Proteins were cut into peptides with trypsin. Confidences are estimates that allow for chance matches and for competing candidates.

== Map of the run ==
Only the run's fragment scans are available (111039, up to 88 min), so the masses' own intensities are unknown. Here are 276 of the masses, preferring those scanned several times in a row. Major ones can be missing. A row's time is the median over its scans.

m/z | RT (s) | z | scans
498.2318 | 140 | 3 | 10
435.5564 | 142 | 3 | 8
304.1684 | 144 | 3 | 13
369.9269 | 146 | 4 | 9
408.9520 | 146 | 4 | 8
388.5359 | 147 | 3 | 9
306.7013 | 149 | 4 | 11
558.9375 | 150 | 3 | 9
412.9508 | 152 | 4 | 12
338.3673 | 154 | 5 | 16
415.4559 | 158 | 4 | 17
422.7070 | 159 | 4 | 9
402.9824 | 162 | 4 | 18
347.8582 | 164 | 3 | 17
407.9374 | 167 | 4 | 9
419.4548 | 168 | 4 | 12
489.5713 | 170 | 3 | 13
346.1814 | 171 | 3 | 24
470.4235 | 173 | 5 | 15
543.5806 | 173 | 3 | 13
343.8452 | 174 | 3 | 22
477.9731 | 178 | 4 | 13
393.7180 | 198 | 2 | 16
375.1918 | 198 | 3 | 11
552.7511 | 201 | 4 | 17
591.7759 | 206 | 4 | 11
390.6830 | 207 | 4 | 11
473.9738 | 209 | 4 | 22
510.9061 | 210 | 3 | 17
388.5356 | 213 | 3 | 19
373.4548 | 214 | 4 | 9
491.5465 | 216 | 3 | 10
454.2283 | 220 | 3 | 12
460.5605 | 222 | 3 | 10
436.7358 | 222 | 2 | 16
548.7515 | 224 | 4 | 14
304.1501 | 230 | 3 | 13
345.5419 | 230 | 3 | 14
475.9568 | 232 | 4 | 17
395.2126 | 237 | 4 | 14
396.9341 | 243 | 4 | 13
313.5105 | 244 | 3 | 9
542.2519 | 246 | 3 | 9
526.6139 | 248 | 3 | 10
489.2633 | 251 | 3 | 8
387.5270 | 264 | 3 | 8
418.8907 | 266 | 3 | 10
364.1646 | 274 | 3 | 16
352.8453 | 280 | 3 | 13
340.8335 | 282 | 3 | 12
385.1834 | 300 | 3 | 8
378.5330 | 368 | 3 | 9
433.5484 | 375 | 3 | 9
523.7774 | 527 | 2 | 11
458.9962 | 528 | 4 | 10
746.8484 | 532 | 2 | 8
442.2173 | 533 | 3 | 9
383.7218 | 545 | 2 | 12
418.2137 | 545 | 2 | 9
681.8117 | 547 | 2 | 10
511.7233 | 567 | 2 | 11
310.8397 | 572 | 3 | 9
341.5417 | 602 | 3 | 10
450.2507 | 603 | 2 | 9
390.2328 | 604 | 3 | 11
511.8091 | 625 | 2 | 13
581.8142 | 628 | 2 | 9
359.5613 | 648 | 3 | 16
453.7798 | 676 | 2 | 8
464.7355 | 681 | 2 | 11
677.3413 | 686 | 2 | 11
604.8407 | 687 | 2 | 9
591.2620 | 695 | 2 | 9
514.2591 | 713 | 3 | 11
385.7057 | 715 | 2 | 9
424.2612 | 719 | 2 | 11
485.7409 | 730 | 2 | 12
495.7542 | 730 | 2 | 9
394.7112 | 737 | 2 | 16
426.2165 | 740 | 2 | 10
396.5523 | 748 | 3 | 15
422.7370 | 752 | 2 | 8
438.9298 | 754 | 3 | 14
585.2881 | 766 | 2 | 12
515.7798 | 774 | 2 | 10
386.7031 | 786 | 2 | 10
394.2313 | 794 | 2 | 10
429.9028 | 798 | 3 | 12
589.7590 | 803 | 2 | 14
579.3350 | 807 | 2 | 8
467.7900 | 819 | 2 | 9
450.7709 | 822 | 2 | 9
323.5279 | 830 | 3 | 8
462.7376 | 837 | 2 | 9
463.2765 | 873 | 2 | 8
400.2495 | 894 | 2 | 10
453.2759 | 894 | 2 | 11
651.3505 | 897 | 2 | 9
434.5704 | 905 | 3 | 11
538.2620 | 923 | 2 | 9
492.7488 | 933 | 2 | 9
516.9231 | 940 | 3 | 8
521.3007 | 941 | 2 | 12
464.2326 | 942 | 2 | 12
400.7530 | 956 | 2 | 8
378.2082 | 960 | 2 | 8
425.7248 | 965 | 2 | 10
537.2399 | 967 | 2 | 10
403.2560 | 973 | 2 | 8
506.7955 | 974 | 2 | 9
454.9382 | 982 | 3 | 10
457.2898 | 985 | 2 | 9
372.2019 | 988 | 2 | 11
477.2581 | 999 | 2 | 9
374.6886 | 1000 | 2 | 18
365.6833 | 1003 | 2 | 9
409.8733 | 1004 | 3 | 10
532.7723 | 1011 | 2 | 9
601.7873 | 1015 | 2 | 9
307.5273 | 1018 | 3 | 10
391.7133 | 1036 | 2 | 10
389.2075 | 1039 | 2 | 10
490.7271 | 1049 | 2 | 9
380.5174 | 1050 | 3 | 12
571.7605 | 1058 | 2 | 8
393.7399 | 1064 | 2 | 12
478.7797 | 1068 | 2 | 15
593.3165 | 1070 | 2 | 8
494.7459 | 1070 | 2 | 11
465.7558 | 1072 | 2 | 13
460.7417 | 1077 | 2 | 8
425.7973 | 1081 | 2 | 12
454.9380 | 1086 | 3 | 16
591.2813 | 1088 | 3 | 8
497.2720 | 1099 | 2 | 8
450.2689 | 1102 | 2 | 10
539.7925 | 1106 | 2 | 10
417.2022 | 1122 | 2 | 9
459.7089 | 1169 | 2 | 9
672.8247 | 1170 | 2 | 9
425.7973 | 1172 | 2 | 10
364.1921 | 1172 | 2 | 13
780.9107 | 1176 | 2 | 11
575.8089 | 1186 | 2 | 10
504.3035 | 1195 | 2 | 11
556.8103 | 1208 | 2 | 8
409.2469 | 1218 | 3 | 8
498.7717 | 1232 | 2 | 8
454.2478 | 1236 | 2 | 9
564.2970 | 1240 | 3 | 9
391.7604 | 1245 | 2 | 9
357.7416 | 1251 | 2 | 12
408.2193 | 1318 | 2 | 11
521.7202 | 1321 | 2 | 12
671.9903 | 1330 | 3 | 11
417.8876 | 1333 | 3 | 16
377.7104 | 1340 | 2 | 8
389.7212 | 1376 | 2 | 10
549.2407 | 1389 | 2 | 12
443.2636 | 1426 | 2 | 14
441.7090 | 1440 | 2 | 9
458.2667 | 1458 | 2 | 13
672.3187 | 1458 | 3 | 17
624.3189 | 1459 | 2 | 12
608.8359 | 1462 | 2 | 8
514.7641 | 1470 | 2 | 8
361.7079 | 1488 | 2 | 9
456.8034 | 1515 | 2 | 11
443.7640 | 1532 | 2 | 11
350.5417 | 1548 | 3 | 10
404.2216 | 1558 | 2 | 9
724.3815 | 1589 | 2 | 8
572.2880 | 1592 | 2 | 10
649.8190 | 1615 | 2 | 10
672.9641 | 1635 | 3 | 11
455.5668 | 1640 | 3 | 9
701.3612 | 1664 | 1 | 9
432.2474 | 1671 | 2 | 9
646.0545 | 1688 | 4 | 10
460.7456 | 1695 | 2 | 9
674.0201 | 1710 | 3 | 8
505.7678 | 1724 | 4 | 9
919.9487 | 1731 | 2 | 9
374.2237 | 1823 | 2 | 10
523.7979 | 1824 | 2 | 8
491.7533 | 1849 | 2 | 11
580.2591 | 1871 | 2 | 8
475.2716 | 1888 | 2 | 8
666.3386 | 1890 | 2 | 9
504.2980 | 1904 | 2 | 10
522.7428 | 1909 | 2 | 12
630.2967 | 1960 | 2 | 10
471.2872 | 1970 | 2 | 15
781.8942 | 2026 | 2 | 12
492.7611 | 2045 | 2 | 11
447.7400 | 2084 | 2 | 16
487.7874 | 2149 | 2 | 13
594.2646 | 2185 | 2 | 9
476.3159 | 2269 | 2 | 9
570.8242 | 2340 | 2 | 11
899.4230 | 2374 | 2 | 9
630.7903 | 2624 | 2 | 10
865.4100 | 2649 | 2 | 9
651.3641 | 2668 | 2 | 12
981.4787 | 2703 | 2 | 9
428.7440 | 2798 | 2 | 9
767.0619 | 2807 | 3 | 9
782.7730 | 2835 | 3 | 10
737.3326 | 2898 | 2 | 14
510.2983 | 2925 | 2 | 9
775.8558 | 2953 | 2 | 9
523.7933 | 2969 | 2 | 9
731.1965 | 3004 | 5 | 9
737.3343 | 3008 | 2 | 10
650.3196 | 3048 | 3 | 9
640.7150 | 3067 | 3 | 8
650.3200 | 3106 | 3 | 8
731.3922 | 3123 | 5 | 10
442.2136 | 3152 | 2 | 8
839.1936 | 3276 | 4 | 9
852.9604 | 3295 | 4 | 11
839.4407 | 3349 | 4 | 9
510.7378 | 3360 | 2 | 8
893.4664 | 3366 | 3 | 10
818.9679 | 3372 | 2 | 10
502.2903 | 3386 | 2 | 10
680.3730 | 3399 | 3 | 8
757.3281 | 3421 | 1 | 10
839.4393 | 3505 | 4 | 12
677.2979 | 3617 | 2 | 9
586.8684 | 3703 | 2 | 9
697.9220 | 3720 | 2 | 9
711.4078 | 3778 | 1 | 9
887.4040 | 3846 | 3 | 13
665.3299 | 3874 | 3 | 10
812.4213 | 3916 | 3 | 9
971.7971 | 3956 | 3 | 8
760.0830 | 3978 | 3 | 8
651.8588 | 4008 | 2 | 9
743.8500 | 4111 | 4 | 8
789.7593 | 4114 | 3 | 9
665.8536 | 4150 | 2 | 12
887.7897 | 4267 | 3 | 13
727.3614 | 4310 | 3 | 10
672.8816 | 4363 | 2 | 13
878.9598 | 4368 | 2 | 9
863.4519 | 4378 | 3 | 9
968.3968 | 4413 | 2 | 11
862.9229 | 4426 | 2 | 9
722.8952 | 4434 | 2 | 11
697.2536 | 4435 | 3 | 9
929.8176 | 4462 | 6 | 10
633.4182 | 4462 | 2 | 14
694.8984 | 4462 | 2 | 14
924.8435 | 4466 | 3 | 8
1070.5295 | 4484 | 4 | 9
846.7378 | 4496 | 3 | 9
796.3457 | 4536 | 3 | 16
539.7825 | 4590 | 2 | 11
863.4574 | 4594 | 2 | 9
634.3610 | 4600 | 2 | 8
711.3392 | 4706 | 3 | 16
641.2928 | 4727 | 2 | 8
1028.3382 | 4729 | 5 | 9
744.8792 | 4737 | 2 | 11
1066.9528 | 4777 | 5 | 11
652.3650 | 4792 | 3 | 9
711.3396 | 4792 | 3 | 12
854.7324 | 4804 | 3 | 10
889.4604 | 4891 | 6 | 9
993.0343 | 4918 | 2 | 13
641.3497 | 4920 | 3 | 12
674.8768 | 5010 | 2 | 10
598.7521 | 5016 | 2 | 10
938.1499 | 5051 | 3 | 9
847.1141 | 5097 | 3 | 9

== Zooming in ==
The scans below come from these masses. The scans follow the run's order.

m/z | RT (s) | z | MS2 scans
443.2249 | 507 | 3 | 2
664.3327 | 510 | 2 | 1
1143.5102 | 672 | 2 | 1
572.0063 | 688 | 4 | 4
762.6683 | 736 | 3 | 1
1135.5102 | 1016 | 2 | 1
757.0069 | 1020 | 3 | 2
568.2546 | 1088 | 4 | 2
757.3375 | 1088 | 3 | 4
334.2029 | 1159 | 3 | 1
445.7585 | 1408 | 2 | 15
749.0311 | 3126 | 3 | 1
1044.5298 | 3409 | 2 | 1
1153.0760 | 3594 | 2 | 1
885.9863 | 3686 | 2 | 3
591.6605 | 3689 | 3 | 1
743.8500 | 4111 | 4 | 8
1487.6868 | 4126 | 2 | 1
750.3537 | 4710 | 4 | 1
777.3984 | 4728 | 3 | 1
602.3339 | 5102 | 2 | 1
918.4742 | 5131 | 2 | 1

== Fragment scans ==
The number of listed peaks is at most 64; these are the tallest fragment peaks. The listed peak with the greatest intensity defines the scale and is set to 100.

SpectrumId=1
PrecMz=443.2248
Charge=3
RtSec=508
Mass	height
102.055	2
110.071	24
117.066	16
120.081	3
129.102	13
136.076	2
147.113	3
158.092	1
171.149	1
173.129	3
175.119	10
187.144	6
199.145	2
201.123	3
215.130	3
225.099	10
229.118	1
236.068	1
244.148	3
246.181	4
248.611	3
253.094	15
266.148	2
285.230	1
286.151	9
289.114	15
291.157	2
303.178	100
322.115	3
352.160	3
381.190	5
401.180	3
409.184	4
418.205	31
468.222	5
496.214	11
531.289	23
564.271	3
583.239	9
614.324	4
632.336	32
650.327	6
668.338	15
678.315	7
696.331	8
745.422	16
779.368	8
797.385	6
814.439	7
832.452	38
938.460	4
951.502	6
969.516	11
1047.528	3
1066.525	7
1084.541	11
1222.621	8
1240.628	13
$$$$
Proposed peptides:
- SGVDHSLTLDQR (prob. 0.99)
Fragment annotation: 303.178: y2 | 832.452: y7 | 632.336: y5 | 418.205: y3 | 110.071: imm. H | 531.289: y4 | 117.066: a2 | 745.422: y6 | 668.338: a7 | 253.094: internal-DH | 1240.628: y11 | 1084.541: y9 | 496.214: b5 | 969.516: y8 | 175.119: y1 | 225.099: internal-HS | 286.151: y2-17 | 696.331: b7 | 779.368: b8-18 | 1222.621: y11-18 | 678.315: b7-18 | 1066.525: y9-18 | 814.439: y7-18 | 951.502: y8-18 | 797.385: b8 | 468.222: a5 | 614.324: y5-18 | 409.184: internal-GVDH | 201.123: internal-SL | 173.129: internal-SL-28 | 401.180: y3-17 | 248.611: b5^2 | 352.160: internal-VDH | 266.148: y4^2 | 158.092: y1-17 | 229.118: internal-LD

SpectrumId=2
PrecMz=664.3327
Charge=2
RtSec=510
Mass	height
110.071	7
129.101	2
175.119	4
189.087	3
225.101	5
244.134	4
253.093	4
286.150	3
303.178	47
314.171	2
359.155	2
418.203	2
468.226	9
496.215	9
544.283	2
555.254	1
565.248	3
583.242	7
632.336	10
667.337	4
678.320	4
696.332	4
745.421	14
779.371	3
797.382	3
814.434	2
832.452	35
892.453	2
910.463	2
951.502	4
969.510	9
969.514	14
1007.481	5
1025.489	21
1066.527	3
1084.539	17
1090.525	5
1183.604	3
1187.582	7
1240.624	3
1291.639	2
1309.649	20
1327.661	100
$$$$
The same neutral mass as scan 1, at another charge and at about the same time. Recurring here: scan 1's y2, y3, y5, y6, y7, y8, y9 and y11.
Proposed peptides:
- SGVDHSLTLDQR (prob. 0.99)
Fragment annotation: 1327.661: parent | 303.178: y2 | 832.452: y7 | 1025.489: b10 | 1084.539: y9 | 745.421: y6 | 632.336: y5 | 496.215: b5 | 969.510: y8 | 110.071: imm. H | 583.242: b6 | 1007.481: b10-18 | 951.502: y8-18 | 253.093: internal-DH | 696.332: b7 | 175.119: y1 | 678.320: b7-18 | 1066.527: y9-18 | 797.382: b8 | 286.150: y2-17 | 1240.624: y11 | 779.371: b8-18 | 1183.604: y10 | 814.434: y7-18 | 418.203: y3 | 892.453: b9-18 | 359.155: b4 | 910.463: b9 | 555.254: a6

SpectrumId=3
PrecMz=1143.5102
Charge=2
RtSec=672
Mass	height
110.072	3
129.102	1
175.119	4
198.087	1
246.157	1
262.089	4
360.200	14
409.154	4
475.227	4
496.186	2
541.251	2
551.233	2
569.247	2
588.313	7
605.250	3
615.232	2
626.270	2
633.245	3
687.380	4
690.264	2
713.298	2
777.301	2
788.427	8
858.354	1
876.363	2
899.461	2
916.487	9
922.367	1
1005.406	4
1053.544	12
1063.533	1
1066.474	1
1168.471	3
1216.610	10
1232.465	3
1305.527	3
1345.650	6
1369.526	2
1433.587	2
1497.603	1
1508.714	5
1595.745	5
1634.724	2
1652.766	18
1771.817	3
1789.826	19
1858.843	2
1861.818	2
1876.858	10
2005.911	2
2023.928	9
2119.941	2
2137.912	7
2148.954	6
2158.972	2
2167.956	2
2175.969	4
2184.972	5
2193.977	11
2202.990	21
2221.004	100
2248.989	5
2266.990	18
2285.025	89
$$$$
Proposed peptides:
- M[+15.9949]NFSHGSYEYHQTVLDNAR with an M+1 precursor (prob. 0.99)
Fragment annotation: 1789.826: y15 | 1652.766: y14 | 360.200: y3 | 1053.544: y9 | 1216.610: y10 | 1876.858: y16 | 2023.928: y17 | 916.487: y8 | 788.427: y7 | 588.313: y5 | 1345.650: y11 | 1508.714: y12 | 1595.745: y13 | 475.227: y4 | 175.119: y1 | 262.089: b2 | 687.380: y6 | 1005.406: b9-64 | 409.154: b3 | 633.245: b5 | 110.072: imm. H | 1168.471: b10-64 | 1771.817: y15-18 | 1305.527: b11-64 | 605.250: a5 | 1232.465: b10 | 569.247: b5-64 | 615.232: b5-18 | 1858.843: y16-18 | 777.301: b7 | 626.270: b6-64 | 690.264: b6 | 713.298: b7-64 | 1369.526: b11 | 2005.911: y17-18 | 1433.587: b12-64 | 496.186: b4 | 899.461: y8-17 | 876.363: b8-64 | 1861.818: b16-64 | 246.157: y2 | 198.087: b2-64

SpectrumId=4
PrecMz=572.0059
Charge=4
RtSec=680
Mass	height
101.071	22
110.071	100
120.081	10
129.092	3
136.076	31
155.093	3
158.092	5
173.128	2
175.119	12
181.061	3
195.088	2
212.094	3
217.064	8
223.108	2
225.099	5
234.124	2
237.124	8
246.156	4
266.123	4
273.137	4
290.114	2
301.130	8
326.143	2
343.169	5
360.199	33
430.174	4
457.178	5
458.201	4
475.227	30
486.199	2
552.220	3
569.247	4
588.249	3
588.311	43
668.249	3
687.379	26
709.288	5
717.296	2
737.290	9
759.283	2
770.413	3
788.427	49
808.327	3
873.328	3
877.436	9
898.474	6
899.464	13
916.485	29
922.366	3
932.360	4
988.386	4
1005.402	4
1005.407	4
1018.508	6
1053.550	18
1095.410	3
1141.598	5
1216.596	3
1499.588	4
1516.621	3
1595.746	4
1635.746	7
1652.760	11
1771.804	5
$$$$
Proposed peptides:
- M[+15.9949]NFSHGSYEYHQTVLDNAR (prob. 0.99)
Fragment annotation: 110.071: imm. H | 788.427: y7 | 588.311: y5 | 360.199: y3 | 136.076: imm. Y | 475.227: y4 | 916.485: y8 | 687.379: y6 | 101.071: imm. Q | 1053.550: y9 | 899.464: y8-17 | 175.119: y1 | 1652.760: y14 | 120.081: imm. F | 301.130: internal-YH | 1635.746: y14-17 | 898.474: y8-18 | 457.178: b11^3 | 343.169: y3-17 | 225.099: internal-SH | 1771.804: y15-18 | 158.092: y1-17 | 569.247: b5-64 | 246.156: y2 | 266.123: internal-HQ | 458.201: y4-17 | 1005.407: b9-64 | 430.174: internal-EYH | 1595.746: y13 | 273.137: internal-YH-28 | 770.413: y7-18 | 759.283: b7-18 | 195.088: internal-HG

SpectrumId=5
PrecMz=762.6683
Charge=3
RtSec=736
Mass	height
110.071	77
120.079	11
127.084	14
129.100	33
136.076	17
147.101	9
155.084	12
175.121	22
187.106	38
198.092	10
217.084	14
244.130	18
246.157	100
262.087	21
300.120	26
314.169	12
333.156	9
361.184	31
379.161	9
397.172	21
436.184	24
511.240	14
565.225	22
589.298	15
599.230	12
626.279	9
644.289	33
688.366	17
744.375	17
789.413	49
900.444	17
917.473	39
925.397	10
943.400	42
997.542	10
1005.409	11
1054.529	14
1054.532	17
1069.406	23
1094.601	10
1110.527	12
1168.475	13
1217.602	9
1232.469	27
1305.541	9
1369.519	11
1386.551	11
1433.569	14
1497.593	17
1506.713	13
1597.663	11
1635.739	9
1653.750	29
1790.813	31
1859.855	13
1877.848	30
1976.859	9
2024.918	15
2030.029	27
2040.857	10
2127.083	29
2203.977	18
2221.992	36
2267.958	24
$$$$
Against scan 4, this peptide measures about 0.99 Da heavier. Shared peaks include scan 4's y1 and y2. Moved by the same mass: scan 4's y3 to 361.184, y5 to 589.298, y6 to 688.366, y7 to 789.413, y8 to 917.473.
Proposed peptides:
- M[+15.9949]NFSHGSYEYHQTVLDN[+0.9840]AR (prob. 0.99)
Fragment annotation: 246.157: y2 | 110.071: imm. H | 789.413: y7 | 917.473: y8 | 361.184: y3 | 1790.813: y15 | 1877.848: y16 | 1653.750: y14 | 1232.469: b10 | 1069.406: b9 | 175.121: y1 | 262.087: b2 | 136.076: imm. Y | 1497.593: b12 | 688.366: y6 | 900.444: y8-17 | 589.298: y5 | 2024.918: y17 | 1054.529: y9 | 1168.475: b10-64 | 1859.855: y16-18 | 1369.519: b11 | 1005.409: b9-64 | 120.079: imm. F | 2040.857: b17 | 1217.602: y10 | 1635.739: y14-18 | 1305.541: b11-64 | 1976.859: b17-64

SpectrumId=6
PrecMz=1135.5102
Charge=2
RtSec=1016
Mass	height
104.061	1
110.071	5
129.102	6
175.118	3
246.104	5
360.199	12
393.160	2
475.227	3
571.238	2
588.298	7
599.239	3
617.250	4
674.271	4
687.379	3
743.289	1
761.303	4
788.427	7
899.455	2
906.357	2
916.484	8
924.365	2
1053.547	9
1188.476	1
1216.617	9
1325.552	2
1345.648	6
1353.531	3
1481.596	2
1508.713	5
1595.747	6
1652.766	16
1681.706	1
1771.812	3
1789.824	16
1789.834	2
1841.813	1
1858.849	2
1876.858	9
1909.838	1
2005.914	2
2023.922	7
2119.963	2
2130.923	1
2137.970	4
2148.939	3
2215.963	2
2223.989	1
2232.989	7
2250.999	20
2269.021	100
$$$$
Proposed peptides:
- MNFSHGSYEYHQTVLDNAR with an M+1 precursor (prob. 0.99)
Fragment annotation: 2269.021: parent | 1789.824: y15 | 1652.766: y14 | 360.199: y3 | 1053.547: y9 | 1216.617: y10 | 1876.858: y16 | 916.484: y8 | 788.427: y7 | 2023.922: y17 | 1345.648: y11 | 1595.747: y13 | 110.071: imm. H | 1508.713: y12 | 2137.970: y18 | 617.250: b5 | 761.303: b7 | 674.271: b6 | 475.227: y4 | 687.379: y6 | 1353.531: b11 | 599.239: b5-18 | 175.118: y1 | 1771.812: y15-18 | 924.365: b8 | 393.160: b3 | 1481.596: b12 | 1858.849: y16-18 | 906.357: b8-18 | 899.455: y8-17 | 2005.914: y17-18 | 2119.963: y18-18 | 743.289: b7-18 | 1681.706: b14

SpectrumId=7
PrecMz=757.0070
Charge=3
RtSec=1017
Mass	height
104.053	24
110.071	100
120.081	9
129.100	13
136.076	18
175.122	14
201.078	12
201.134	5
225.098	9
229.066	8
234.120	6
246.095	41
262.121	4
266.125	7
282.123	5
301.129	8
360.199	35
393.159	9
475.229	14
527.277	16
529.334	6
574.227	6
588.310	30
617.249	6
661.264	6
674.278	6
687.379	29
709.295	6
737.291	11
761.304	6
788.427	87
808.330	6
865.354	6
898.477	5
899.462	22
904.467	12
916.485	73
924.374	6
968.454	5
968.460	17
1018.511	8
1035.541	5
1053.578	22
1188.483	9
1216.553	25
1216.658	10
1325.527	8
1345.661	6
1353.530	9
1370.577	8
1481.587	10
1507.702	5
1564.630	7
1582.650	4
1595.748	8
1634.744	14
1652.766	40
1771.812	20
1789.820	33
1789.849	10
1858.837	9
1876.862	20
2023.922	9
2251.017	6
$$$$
Compared with scan 4, the neutral mass is about 16.00 Da lighter. The peaks in common include scan 4's y3, y4, y5, y6, y7, y8, y13 and y14.
Proposed peptides:
- MNFSHGSYEYHQTVLDNAR (prob. 0.99)
Fragment annotation: 110.071: imm. H | 788.427: y7 | 916.485: y8 | 246.095: b2 | 1652.766: y14 | 360.199: y3 | 1789.820: y15 | 588.310: y5 | 687.379: y6 | 104.053: imm. M | 899.462: y8-17 | 1876.862: y16 | 1771.812: y15-18 | 136.076: imm. Y | 527.277: y9^2 | 1634.744: y14-18 | 175.122: y1 | 475.229: y4 | 1481.587: b12 | 393.159: b3 | 2023.922: y17 | 120.081: imm. F | 1353.530: b11 | 1858.837: y16-18 | 225.098: internal-SH | 301.129: internal-YH | 229.066: b2-17 | 1595.748: y13 | 1564.630: b13-18 | 266.125: internal-HQ | 1345.661: y11 | 617.249: b5 | 924.374: b8 | 761.304: b7 | 674.278: b6 | 898.477: y8-18 | 282.123: internal-SHG | 1035.541: y9-18 | 1582.650: b13 | 262.121: internal-NF

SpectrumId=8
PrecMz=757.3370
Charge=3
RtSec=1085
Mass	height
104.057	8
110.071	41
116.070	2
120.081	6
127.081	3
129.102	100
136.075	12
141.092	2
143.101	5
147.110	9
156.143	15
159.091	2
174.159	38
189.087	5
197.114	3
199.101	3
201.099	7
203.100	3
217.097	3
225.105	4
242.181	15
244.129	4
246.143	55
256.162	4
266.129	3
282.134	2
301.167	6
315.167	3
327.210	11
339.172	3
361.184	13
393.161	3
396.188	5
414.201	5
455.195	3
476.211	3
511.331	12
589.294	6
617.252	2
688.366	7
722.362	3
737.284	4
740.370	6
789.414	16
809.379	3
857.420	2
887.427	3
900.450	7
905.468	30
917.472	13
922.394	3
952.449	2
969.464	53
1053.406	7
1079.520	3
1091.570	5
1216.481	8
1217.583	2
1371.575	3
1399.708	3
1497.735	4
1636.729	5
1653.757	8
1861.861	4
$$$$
Against scan 7, this peptide measures about 0.99 Da heavier. The peaks in common include that scan's b3 and b5. Shifted by that mass: that scan's y3 to 361.184, y4 to 476.211, y5 to 589.294, y6 to 688.366, y7 to 789.414.
Proposed peptides:
- MNFSHGSYEYHQTVLDN[+0.9840]AR (prob. 0.90)
Fragment annotation: 110.071: imm. H | 789.414: y7 | 361.184: y3 | 917.472: y8 | 136.075: imm. Y | 1653.757: y14 | 1216.481: b10 | 1053.406: b9 | 688.366: y6 | 900.450: y8-17 | 589.294: y5 | 120.081: imm. F | 1636.729: y14-17 | 393.161: b3 | 476.211: y4 | 617.252: b5

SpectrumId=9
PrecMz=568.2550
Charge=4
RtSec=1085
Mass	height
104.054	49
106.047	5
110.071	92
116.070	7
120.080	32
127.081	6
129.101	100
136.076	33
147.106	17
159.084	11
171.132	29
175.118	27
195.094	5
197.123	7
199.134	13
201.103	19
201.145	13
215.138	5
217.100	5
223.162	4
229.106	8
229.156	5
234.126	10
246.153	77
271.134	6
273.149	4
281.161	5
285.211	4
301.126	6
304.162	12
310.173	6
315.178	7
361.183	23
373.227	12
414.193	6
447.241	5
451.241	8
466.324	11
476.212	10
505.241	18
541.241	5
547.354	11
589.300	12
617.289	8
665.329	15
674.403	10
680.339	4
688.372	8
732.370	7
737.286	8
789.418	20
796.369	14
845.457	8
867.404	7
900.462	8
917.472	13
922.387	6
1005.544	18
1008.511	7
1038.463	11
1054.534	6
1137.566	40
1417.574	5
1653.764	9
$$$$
Same neutral mass as scan 8, in a different charge state and at about the same time. The peaks in common include scan 8's y3, y4, y5, y6, y7, y8 and y14.
Proposed peptides:
- MNFSHGSYEYHQTVLDN[+0.9840]AR (prob. 0.99)
Fragment annotation: 110.071: imm. H | 246.153: y2 | 104.054: imm. M | 136.076: imm. Y | 120.080: imm. F | 175.118: y1 | 361.183: y3 | 789.418: y7 | 917.472: y8 | 589.300: y5 | 476.212: y4 | 1653.764: y14 | 688.372: y6 | 900.462: y8-17 | 1054.534: y9

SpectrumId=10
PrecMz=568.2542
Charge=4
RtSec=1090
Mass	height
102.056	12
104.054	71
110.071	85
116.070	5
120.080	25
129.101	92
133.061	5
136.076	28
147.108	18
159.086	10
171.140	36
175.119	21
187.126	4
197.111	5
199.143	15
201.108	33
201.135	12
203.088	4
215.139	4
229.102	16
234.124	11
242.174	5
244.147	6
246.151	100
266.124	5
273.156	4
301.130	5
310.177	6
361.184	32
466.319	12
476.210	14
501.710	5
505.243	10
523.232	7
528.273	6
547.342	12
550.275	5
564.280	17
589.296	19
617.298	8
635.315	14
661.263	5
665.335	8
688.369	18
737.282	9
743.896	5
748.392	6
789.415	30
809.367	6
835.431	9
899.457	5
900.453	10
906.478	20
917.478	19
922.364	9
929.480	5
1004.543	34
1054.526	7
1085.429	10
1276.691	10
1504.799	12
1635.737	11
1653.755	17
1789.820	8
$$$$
The same neutral mass as scan 8, at another charge and at about the same time. Recurring here: scan 8's y3, y4, y5, y6, y7, y8 and y14.
Proposed peptides:
- MNFSHGSYEYHQTVLDN[+0.9840]AR (prob. 0.99)
Fragment annotation: 246.151: y2 | 110.071: imm. H | 104.054: imm. M | 361.184: y3 | 789.415: y7 | 136.076: imm. Y | 120.080: imm. F | 175.119: y1 | 917.478: y8 | 589.296: y5 | 688.369: y6 | 1653.755: y14 | 476.210: y4 | 102.056: imm. E | 1635.737: y14-18 | 900.453: y8-17 | 1054.526: y9 | 899.457: y8-18 | 266.124: internal-HQ | 301.130: internal-YH

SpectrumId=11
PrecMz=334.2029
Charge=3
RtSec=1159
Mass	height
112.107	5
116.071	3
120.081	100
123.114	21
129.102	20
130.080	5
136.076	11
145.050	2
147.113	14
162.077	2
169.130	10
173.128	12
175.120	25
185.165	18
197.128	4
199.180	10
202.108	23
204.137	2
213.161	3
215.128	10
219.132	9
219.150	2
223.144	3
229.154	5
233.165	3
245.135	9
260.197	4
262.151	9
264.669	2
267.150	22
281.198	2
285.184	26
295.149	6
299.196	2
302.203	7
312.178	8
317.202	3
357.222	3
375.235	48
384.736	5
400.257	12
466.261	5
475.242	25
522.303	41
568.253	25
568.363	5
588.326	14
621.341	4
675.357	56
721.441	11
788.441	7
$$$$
Proposed peptides:
- VILSIYHR (prob. 0.99)
Fragment annotation: 675.357: y5 | 475.242: y3 | 175.120: y1 | 185.165: a2 | 588.326: y4 | 136.076: imm. Y | 312.178: y2 | 788.441: y6 | 295.149: y2-17 | 213.161: b2

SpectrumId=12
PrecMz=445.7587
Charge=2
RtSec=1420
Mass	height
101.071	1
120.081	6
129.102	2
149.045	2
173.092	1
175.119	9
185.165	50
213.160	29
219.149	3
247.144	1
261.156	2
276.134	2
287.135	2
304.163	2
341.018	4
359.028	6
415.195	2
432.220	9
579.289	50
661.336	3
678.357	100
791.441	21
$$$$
Proposed peptides:
- VLVFQER (prob. 0.99)
Fragment annotation: 678.357: y5 | 579.289: y4 | 185.165: a2 | 213.160: b2 | 791.441: y6 | 175.119: y1 | 432.220: y3 | 120.081: imm. F | 219.149: internal-VF-28 | 661.336: y5-17 | 415.195: y3-17 | 304.163: y2 | 276.134: internal-FQ | 287.135: y2-17 | 247.144: internal-VF | 101.071: imm. Q

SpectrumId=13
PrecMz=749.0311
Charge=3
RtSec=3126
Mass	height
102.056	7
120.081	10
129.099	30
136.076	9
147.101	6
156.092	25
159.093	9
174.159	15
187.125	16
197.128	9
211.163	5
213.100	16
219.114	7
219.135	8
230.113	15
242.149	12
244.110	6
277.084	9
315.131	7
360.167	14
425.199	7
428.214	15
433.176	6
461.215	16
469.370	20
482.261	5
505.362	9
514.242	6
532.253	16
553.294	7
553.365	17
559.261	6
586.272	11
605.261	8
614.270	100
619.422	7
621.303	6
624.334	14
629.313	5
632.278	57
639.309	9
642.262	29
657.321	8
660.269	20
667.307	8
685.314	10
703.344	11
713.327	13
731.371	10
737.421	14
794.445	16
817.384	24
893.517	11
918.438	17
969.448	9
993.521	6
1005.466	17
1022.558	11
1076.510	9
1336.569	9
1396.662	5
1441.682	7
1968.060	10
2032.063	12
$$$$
Proposed peptides:
- LAGADPVLGVEM[+15.9949]ASTGEVATFGH (prob. 0.99)
Fragment annotation: 817.384: y8 | 918.438: y9 | 1005.466: y10 | 794.445: b9 | 532.253: y5 | 213.100: y2 | 461.215: y4 | 428.214: b5 | 737.421: b8 | 360.167: y3 | 624.334: b7 | 242.149: b3 | 893.517: b10 | 1022.558: b11 | 120.081: imm. F | 1076.510: y11 | 315.131: internal-AGAD | 102.056: imm. E | 433.176: internal-GVEM[+15.9949] | 514.242: y5-18

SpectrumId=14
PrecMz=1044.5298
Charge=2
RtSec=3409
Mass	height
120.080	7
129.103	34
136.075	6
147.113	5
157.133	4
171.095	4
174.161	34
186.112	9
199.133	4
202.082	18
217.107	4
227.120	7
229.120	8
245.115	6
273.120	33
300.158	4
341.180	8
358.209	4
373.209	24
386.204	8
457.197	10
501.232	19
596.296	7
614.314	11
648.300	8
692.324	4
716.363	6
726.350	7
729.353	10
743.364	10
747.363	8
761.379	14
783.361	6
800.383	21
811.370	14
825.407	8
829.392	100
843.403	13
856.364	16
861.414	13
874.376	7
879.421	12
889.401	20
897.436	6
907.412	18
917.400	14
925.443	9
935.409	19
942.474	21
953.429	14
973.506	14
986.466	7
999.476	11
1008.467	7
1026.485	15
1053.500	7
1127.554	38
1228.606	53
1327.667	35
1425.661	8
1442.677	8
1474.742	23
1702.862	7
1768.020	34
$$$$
Proposed peptides:
- SNAIDLFVTGQIPTEEPEK (prob. 0.99)
Fragment annotation: 829.392: y7 | 1228.606: y11 | 1127.554: y10 | 1327.667: y12 | 129.103: y1-18 | 273.120: b3 | 373.209: y3 | 1474.742: y13 | 942.474: y8 | 501.232: b5 | 202.082: b2 | 761.379: b7 | 614.314: b6 | 729.353: y13-17^2 | 743.364: b7-18 | 925.443: y8-17 | 229.120: internal-ID | 386.204: b4 | 1702.862: y15 | 1053.500: y9-17 | 120.080: imm. F | 596.296: b6-18 | 147.113: y1 | 300.158: internal-AID | 358.209: a4

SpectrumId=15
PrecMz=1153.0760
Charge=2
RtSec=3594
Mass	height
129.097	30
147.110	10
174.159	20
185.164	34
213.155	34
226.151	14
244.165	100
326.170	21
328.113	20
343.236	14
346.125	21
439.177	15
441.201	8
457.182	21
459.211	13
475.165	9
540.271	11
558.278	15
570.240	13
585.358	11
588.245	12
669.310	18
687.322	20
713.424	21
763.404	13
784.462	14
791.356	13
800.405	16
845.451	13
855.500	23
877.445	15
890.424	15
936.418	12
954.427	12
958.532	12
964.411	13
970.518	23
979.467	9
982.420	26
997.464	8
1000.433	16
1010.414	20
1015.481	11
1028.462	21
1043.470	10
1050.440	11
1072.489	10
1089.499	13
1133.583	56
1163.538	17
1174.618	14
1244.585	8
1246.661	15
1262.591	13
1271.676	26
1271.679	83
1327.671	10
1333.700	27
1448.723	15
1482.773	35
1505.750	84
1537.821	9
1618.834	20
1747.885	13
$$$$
Proposed peptides:
- VLEN[+0.9840]TEIGDSIYDAAGAELVPK (prob. 0.90)
Fragment annotation: 244.165: y2 | 1505.750: y15 | 1133.583: y11 | 185.164: a2 | 1333.700: y13 | 970.518: y10 | 855.500: y9 | 346.125: internal-EN[+0.9840]T | 713.424: y7 | 1618.834: y16 | 687.322: b6 | 328.113: internal-EN[+0.9840]T-18 | 669.310: b6-18 | 800.405: b7 | 1448.723: y14 | 1246.661: y12 | 558.278: b5 | 784.462: y8 | 343.236: y3 | 459.211: internal-LEN[+0.9840]T | 1747.885: y17 | 954.427: b9-18 | 540.271: b5-18 | 585.358: y5 | 147.110: y1 | 475.165: internal-EN[+0.9840]TE

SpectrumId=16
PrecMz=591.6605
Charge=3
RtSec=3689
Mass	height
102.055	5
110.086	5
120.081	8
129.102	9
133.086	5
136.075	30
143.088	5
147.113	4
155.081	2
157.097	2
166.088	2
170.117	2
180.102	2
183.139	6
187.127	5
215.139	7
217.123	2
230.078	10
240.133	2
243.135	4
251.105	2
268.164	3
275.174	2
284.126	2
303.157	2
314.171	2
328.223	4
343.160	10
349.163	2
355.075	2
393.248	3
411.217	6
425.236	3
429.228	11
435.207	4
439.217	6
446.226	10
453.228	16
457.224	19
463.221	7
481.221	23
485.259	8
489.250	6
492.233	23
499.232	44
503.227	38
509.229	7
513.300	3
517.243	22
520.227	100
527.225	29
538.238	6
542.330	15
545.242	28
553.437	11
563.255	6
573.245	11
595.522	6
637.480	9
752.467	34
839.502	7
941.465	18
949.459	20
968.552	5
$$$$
Proposed peptides:
- NDILLEAYSPLGPLQK with an M+2 precursor (prob. 0.80)
- another sequence or form (prob. 0.20)
Fragment annotation: 752.467: y7 | 136.075: imm. Y | 542.330: y5 | 343.160: b3 | 230.078: b2 | 129.102: y1-18 | 839.502: y8 | 439.217: b4-17 | 102.055: imm. E | 147.113: y1 | 275.174: y2

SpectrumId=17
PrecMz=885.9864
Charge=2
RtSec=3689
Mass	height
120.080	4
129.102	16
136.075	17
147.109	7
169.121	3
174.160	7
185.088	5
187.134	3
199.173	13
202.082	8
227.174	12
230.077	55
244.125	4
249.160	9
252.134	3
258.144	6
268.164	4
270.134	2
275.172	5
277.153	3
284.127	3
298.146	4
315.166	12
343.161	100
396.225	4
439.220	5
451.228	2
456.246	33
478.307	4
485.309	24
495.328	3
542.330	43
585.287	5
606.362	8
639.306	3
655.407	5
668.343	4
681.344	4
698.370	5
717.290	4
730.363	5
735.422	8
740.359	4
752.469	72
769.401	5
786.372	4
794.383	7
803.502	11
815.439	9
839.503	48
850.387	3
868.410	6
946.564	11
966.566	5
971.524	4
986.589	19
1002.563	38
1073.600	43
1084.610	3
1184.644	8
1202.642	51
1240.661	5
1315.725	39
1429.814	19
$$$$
Proposed peptides:
- NDILLEAYSPLGPLQK (prob. 0.99)
Fragment annotation: 343.161: b3 | 752.469: y7 | 230.077: b2 | 1202.642: y11 | 839.503: y8 | 1073.600: y10 | 542.330: y5 | 1315.725: y12 | 1002.563: y9 | 456.246: b4 | 485.309: y4 | 136.075: imm. Y | 129.102: y1-18 | 227.174: internal-IL | 315.166: a3 | 606.362: internal-PLGPLQ | 202.082: a2 | 258.144: y2-17 | 439.220: b4-17 | 655.407: y6 | 698.370: b6 | 275.172: y2 | 396.225: internal-GPLQ | 268.164: internal-PLG | 681.344: b6-17

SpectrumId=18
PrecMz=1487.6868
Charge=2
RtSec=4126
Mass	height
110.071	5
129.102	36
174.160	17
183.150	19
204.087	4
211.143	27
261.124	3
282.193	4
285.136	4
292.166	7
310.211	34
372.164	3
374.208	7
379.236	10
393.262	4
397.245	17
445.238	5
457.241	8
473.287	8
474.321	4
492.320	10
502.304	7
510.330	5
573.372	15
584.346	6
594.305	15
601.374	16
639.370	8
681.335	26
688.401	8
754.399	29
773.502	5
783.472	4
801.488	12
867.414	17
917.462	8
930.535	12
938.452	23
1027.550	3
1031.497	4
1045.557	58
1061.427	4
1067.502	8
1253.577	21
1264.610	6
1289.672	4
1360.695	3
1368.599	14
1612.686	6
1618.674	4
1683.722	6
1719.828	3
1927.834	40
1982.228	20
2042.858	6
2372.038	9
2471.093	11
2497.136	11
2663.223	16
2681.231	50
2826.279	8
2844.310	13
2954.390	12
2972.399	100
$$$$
Proposed peptides:
- KYPIVSIEDPFAEDDWEAWSHFYK with an M+2 precursor (prob. 0.99)
Fragment annotation: 2972.399: parent | 1045.557: b9 | 2681.231: y22 | 1927.834: y15 | 129.102: y1-18 | 310.211: internal-PIV | 211.143: internal-PI | 681.335: y5 | 938.452: y7 | 1253.577: y9 | 183.150: internal-PI-28 | 867.414: y6 | 397.245: internal-PIVS | 601.374: b5 | 2663.223: b22 | 594.305: y4 | 1368.599: y10 | 2844.310: y23 | 801.488: b7 | 930.535: b8 | 2471.093: y20 | 2372.038: y19 | 2826.279: b23 | 457.241: y3 | 688.401: b6 | 1067.502: y8 | 639.370: internal-PIVSIE | 374.208: internal-YPI | 292.166: b2 | 502.304: b4 | 584.346: b5-17 | 1612.686: y12 | 1683.722: y13 | 2042.858: y16 | 510.330: internal-PIVSI | 110.071: imm. H | 1289.672: b11 | 285.136: internal-HF | 783.472: b7-18 | 1360.695: b12 | 261.124: internal-YP | 1027.550: b9-18 | 1719.828: b15

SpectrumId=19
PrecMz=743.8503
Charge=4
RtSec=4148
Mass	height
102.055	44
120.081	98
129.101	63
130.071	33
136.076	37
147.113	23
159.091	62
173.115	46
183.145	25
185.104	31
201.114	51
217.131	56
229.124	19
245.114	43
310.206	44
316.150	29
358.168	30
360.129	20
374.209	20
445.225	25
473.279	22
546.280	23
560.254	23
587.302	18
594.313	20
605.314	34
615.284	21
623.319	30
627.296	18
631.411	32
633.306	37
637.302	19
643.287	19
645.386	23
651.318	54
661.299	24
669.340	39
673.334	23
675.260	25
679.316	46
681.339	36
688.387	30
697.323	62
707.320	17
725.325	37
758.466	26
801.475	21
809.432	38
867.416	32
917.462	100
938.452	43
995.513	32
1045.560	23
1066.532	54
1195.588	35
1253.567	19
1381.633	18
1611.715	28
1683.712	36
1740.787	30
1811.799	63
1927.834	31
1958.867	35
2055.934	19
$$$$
Proposed peptides: none found

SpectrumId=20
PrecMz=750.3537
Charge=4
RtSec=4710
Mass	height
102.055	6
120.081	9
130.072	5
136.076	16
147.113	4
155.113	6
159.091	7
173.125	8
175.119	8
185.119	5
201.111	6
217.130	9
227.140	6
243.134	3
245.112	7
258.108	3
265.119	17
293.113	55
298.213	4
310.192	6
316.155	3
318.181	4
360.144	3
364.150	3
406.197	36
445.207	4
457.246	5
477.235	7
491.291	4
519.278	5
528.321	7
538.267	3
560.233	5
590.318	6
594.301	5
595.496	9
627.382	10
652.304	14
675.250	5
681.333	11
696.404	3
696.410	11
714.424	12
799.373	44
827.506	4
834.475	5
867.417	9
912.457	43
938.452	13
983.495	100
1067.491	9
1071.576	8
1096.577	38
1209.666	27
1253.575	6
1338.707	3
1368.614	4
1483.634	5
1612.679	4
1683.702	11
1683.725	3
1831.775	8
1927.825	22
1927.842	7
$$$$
Proposed peptides:
- [+26.0157]-KYPIVSIEDPFAEDDWEAWSHFYK (prob. 0.85)
- another sequence or form (prob. 0.15)
Fragment annotation: 1927.825: y15 | 136.076: imm. Y | 938.452: y7 | 714.424: b6 | 1683.702: y13 | 696.410: b6-18 | 681.333: y5 | 627.382: b5 | 867.417: y6 | 120.081: imm. F | 1067.491: y8 | 1071.576: b9 | 528.321: b4 | 159.091: imm. W | 102.055: imm. E | 1253.575: y9 | 457.246: y3 | 560.233: internal-PFAED | 1483.634: y11 | 594.301: y4 | 1612.679: y12 | 827.506: b7 | 318.181: b2 | 147.113: y1 | 445.207: internal-PFAE | 1368.614: y10

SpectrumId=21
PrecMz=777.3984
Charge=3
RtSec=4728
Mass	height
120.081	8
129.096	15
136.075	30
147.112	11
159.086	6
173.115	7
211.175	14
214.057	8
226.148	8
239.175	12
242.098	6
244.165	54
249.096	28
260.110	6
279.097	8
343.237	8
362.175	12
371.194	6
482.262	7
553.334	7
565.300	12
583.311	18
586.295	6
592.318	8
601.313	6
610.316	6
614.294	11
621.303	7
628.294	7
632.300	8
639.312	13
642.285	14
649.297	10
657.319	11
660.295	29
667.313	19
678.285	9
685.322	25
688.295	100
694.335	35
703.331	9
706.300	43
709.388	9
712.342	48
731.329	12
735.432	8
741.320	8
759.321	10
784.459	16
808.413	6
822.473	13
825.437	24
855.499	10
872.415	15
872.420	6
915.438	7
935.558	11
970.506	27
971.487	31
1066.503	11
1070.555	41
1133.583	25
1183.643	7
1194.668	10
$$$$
Compared with scan 15, this peptide measures about 25.04 Da heavier. Recurring here: that scan's y1, y2, y3, y8, y9, y10 and y11. Shifted by that mass: scan 15's b5 to 583.311, b6 to 712.342, b7 to 825.437.
Proposed peptides:
- [+26.0157]-VLENTEIGDSIYDAAGAELVPK (prob. 0.85)
- another sequence or form (prob. 0.15)
Fragment annotation: 244.165: y2 | 712.342: b6 | 694.335: b6-18 | 136.075: imm. Y | 970.506: y10 | 1133.583: y11 | 825.437: b7 | 583.311: b5 | 784.459: y8 | 565.300: b5-18 | 239.175: b2 | 147.112: y1 | 1066.503: b10-18 | 855.499: y9 | 343.237: y3 | 482.262: b4 | 808.413: b7-17 | 371.194: internal-GAEL

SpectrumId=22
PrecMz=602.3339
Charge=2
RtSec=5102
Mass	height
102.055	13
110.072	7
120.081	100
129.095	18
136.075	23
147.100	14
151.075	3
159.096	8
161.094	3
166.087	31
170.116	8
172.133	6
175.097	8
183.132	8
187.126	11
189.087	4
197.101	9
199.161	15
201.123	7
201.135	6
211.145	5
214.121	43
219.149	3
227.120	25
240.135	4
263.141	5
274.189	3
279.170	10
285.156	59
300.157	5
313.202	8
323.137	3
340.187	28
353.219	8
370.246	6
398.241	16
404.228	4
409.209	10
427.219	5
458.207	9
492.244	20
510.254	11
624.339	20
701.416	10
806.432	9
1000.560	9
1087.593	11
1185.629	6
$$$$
Proposed peptides:
- VNALPELSTLF (prob. 0.99)
Fragment annotation: 120.081: imm. F | 285.156: b3 | 214.121: b2 | 166.087: y1 | 340.187: internal-LPE | 624.339: b6 | 398.241: b4 | 102.055: imm. E | 279.170: y2 | 806.432: y7 | 201.123: internal-LS | 370.246: a4 | 211.145: internal-LP | 427.219: internal-PELS | 189.087: internal-ST | 161.094: internal-ST-28

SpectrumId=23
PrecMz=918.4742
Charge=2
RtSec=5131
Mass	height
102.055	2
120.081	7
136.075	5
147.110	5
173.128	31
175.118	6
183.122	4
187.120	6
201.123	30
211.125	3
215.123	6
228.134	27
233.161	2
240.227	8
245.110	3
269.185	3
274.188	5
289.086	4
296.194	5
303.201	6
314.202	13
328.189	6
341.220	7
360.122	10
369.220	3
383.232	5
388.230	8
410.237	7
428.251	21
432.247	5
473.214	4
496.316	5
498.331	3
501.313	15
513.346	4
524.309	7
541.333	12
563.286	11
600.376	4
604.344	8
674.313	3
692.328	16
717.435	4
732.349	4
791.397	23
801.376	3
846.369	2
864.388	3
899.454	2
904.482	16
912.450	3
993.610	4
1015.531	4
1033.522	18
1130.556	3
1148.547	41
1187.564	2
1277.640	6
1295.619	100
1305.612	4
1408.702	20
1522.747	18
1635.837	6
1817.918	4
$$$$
Proposed peptides:
- SILNIFDEIVEMEGVK (prob. 0.99)
Fragment annotation: 1295.619: y11 | 1148.547: y10 | 173.128: a2 | 201.123: b2 | 228.134: internal-LN | 791.397: y7 | 428.251: b4 | 1408.702: y12 | 1522.747: y13 | 1033.522: y9 | 692.328: y6 | 904.482: y8 | 541.333: b5 | 563.286: y5 | 410.237: b4-18 | 341.220: internal-ILN | 524.309: b5-17 | 120.081: imm. F | 303.201: y3 | 1635.837: y14 | 432.247: y4 | 296.194: b3-18 | 147.110: y1 | 674.313: y6-18 | 102.055: imm. E

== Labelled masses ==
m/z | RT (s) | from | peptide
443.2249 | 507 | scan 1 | SGVDHSLTLDQR
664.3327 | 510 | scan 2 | SGVDHSLTLDQR
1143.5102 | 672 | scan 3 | M[+15.9949]NFSHGSYEYHQTVLDNAR with an M+1 precursor
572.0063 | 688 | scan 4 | M[+15.9949]NFSHGSYEYHQTVLDNAR
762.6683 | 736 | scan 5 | M[+15.9949]NFSHGSYEYHQTVLDN[+0.9840]AR
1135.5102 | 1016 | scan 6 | MNFSHGSYEYHQTVLDNAR with an M+1 precursor
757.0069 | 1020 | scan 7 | MNFSHGSYEYHQTVLDNAR
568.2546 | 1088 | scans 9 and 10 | MNFSHGSYEYHQTVLDN[+0.9840]AR
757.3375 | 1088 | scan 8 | MNFSHGSYEYHQTVLDN[+0.9840]AR
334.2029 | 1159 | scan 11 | VILSIYHR
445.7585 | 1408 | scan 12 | VLVFQER
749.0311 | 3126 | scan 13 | LAGADPVLGVEM[+15.9949]ASTGEVATFGH
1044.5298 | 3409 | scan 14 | SNAIDLFVTGQIPTEEPEK
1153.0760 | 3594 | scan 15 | VLEN[+0.9840]TEIGDSIYDAAGAELVPK
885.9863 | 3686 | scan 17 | NDILLEAYSPLGPLQK
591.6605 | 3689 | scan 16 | NDILLEAYSPLGPLQK with an M+2 precursor (uncertain)
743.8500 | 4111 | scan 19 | not assigned
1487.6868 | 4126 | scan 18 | KYPIVSIEDPFAEDDWEAWSHFYK with an M+2 precursor
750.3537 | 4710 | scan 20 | [+26.0157]-KYPIVSIEDPFAEDDWEAWSHFYK
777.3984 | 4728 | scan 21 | [+26.0157]-VLENTEIGDSIYDAAGAELVPK
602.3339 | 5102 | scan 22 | VNALPELSTLF
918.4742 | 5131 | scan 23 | SILNIFDEIVEMEGVK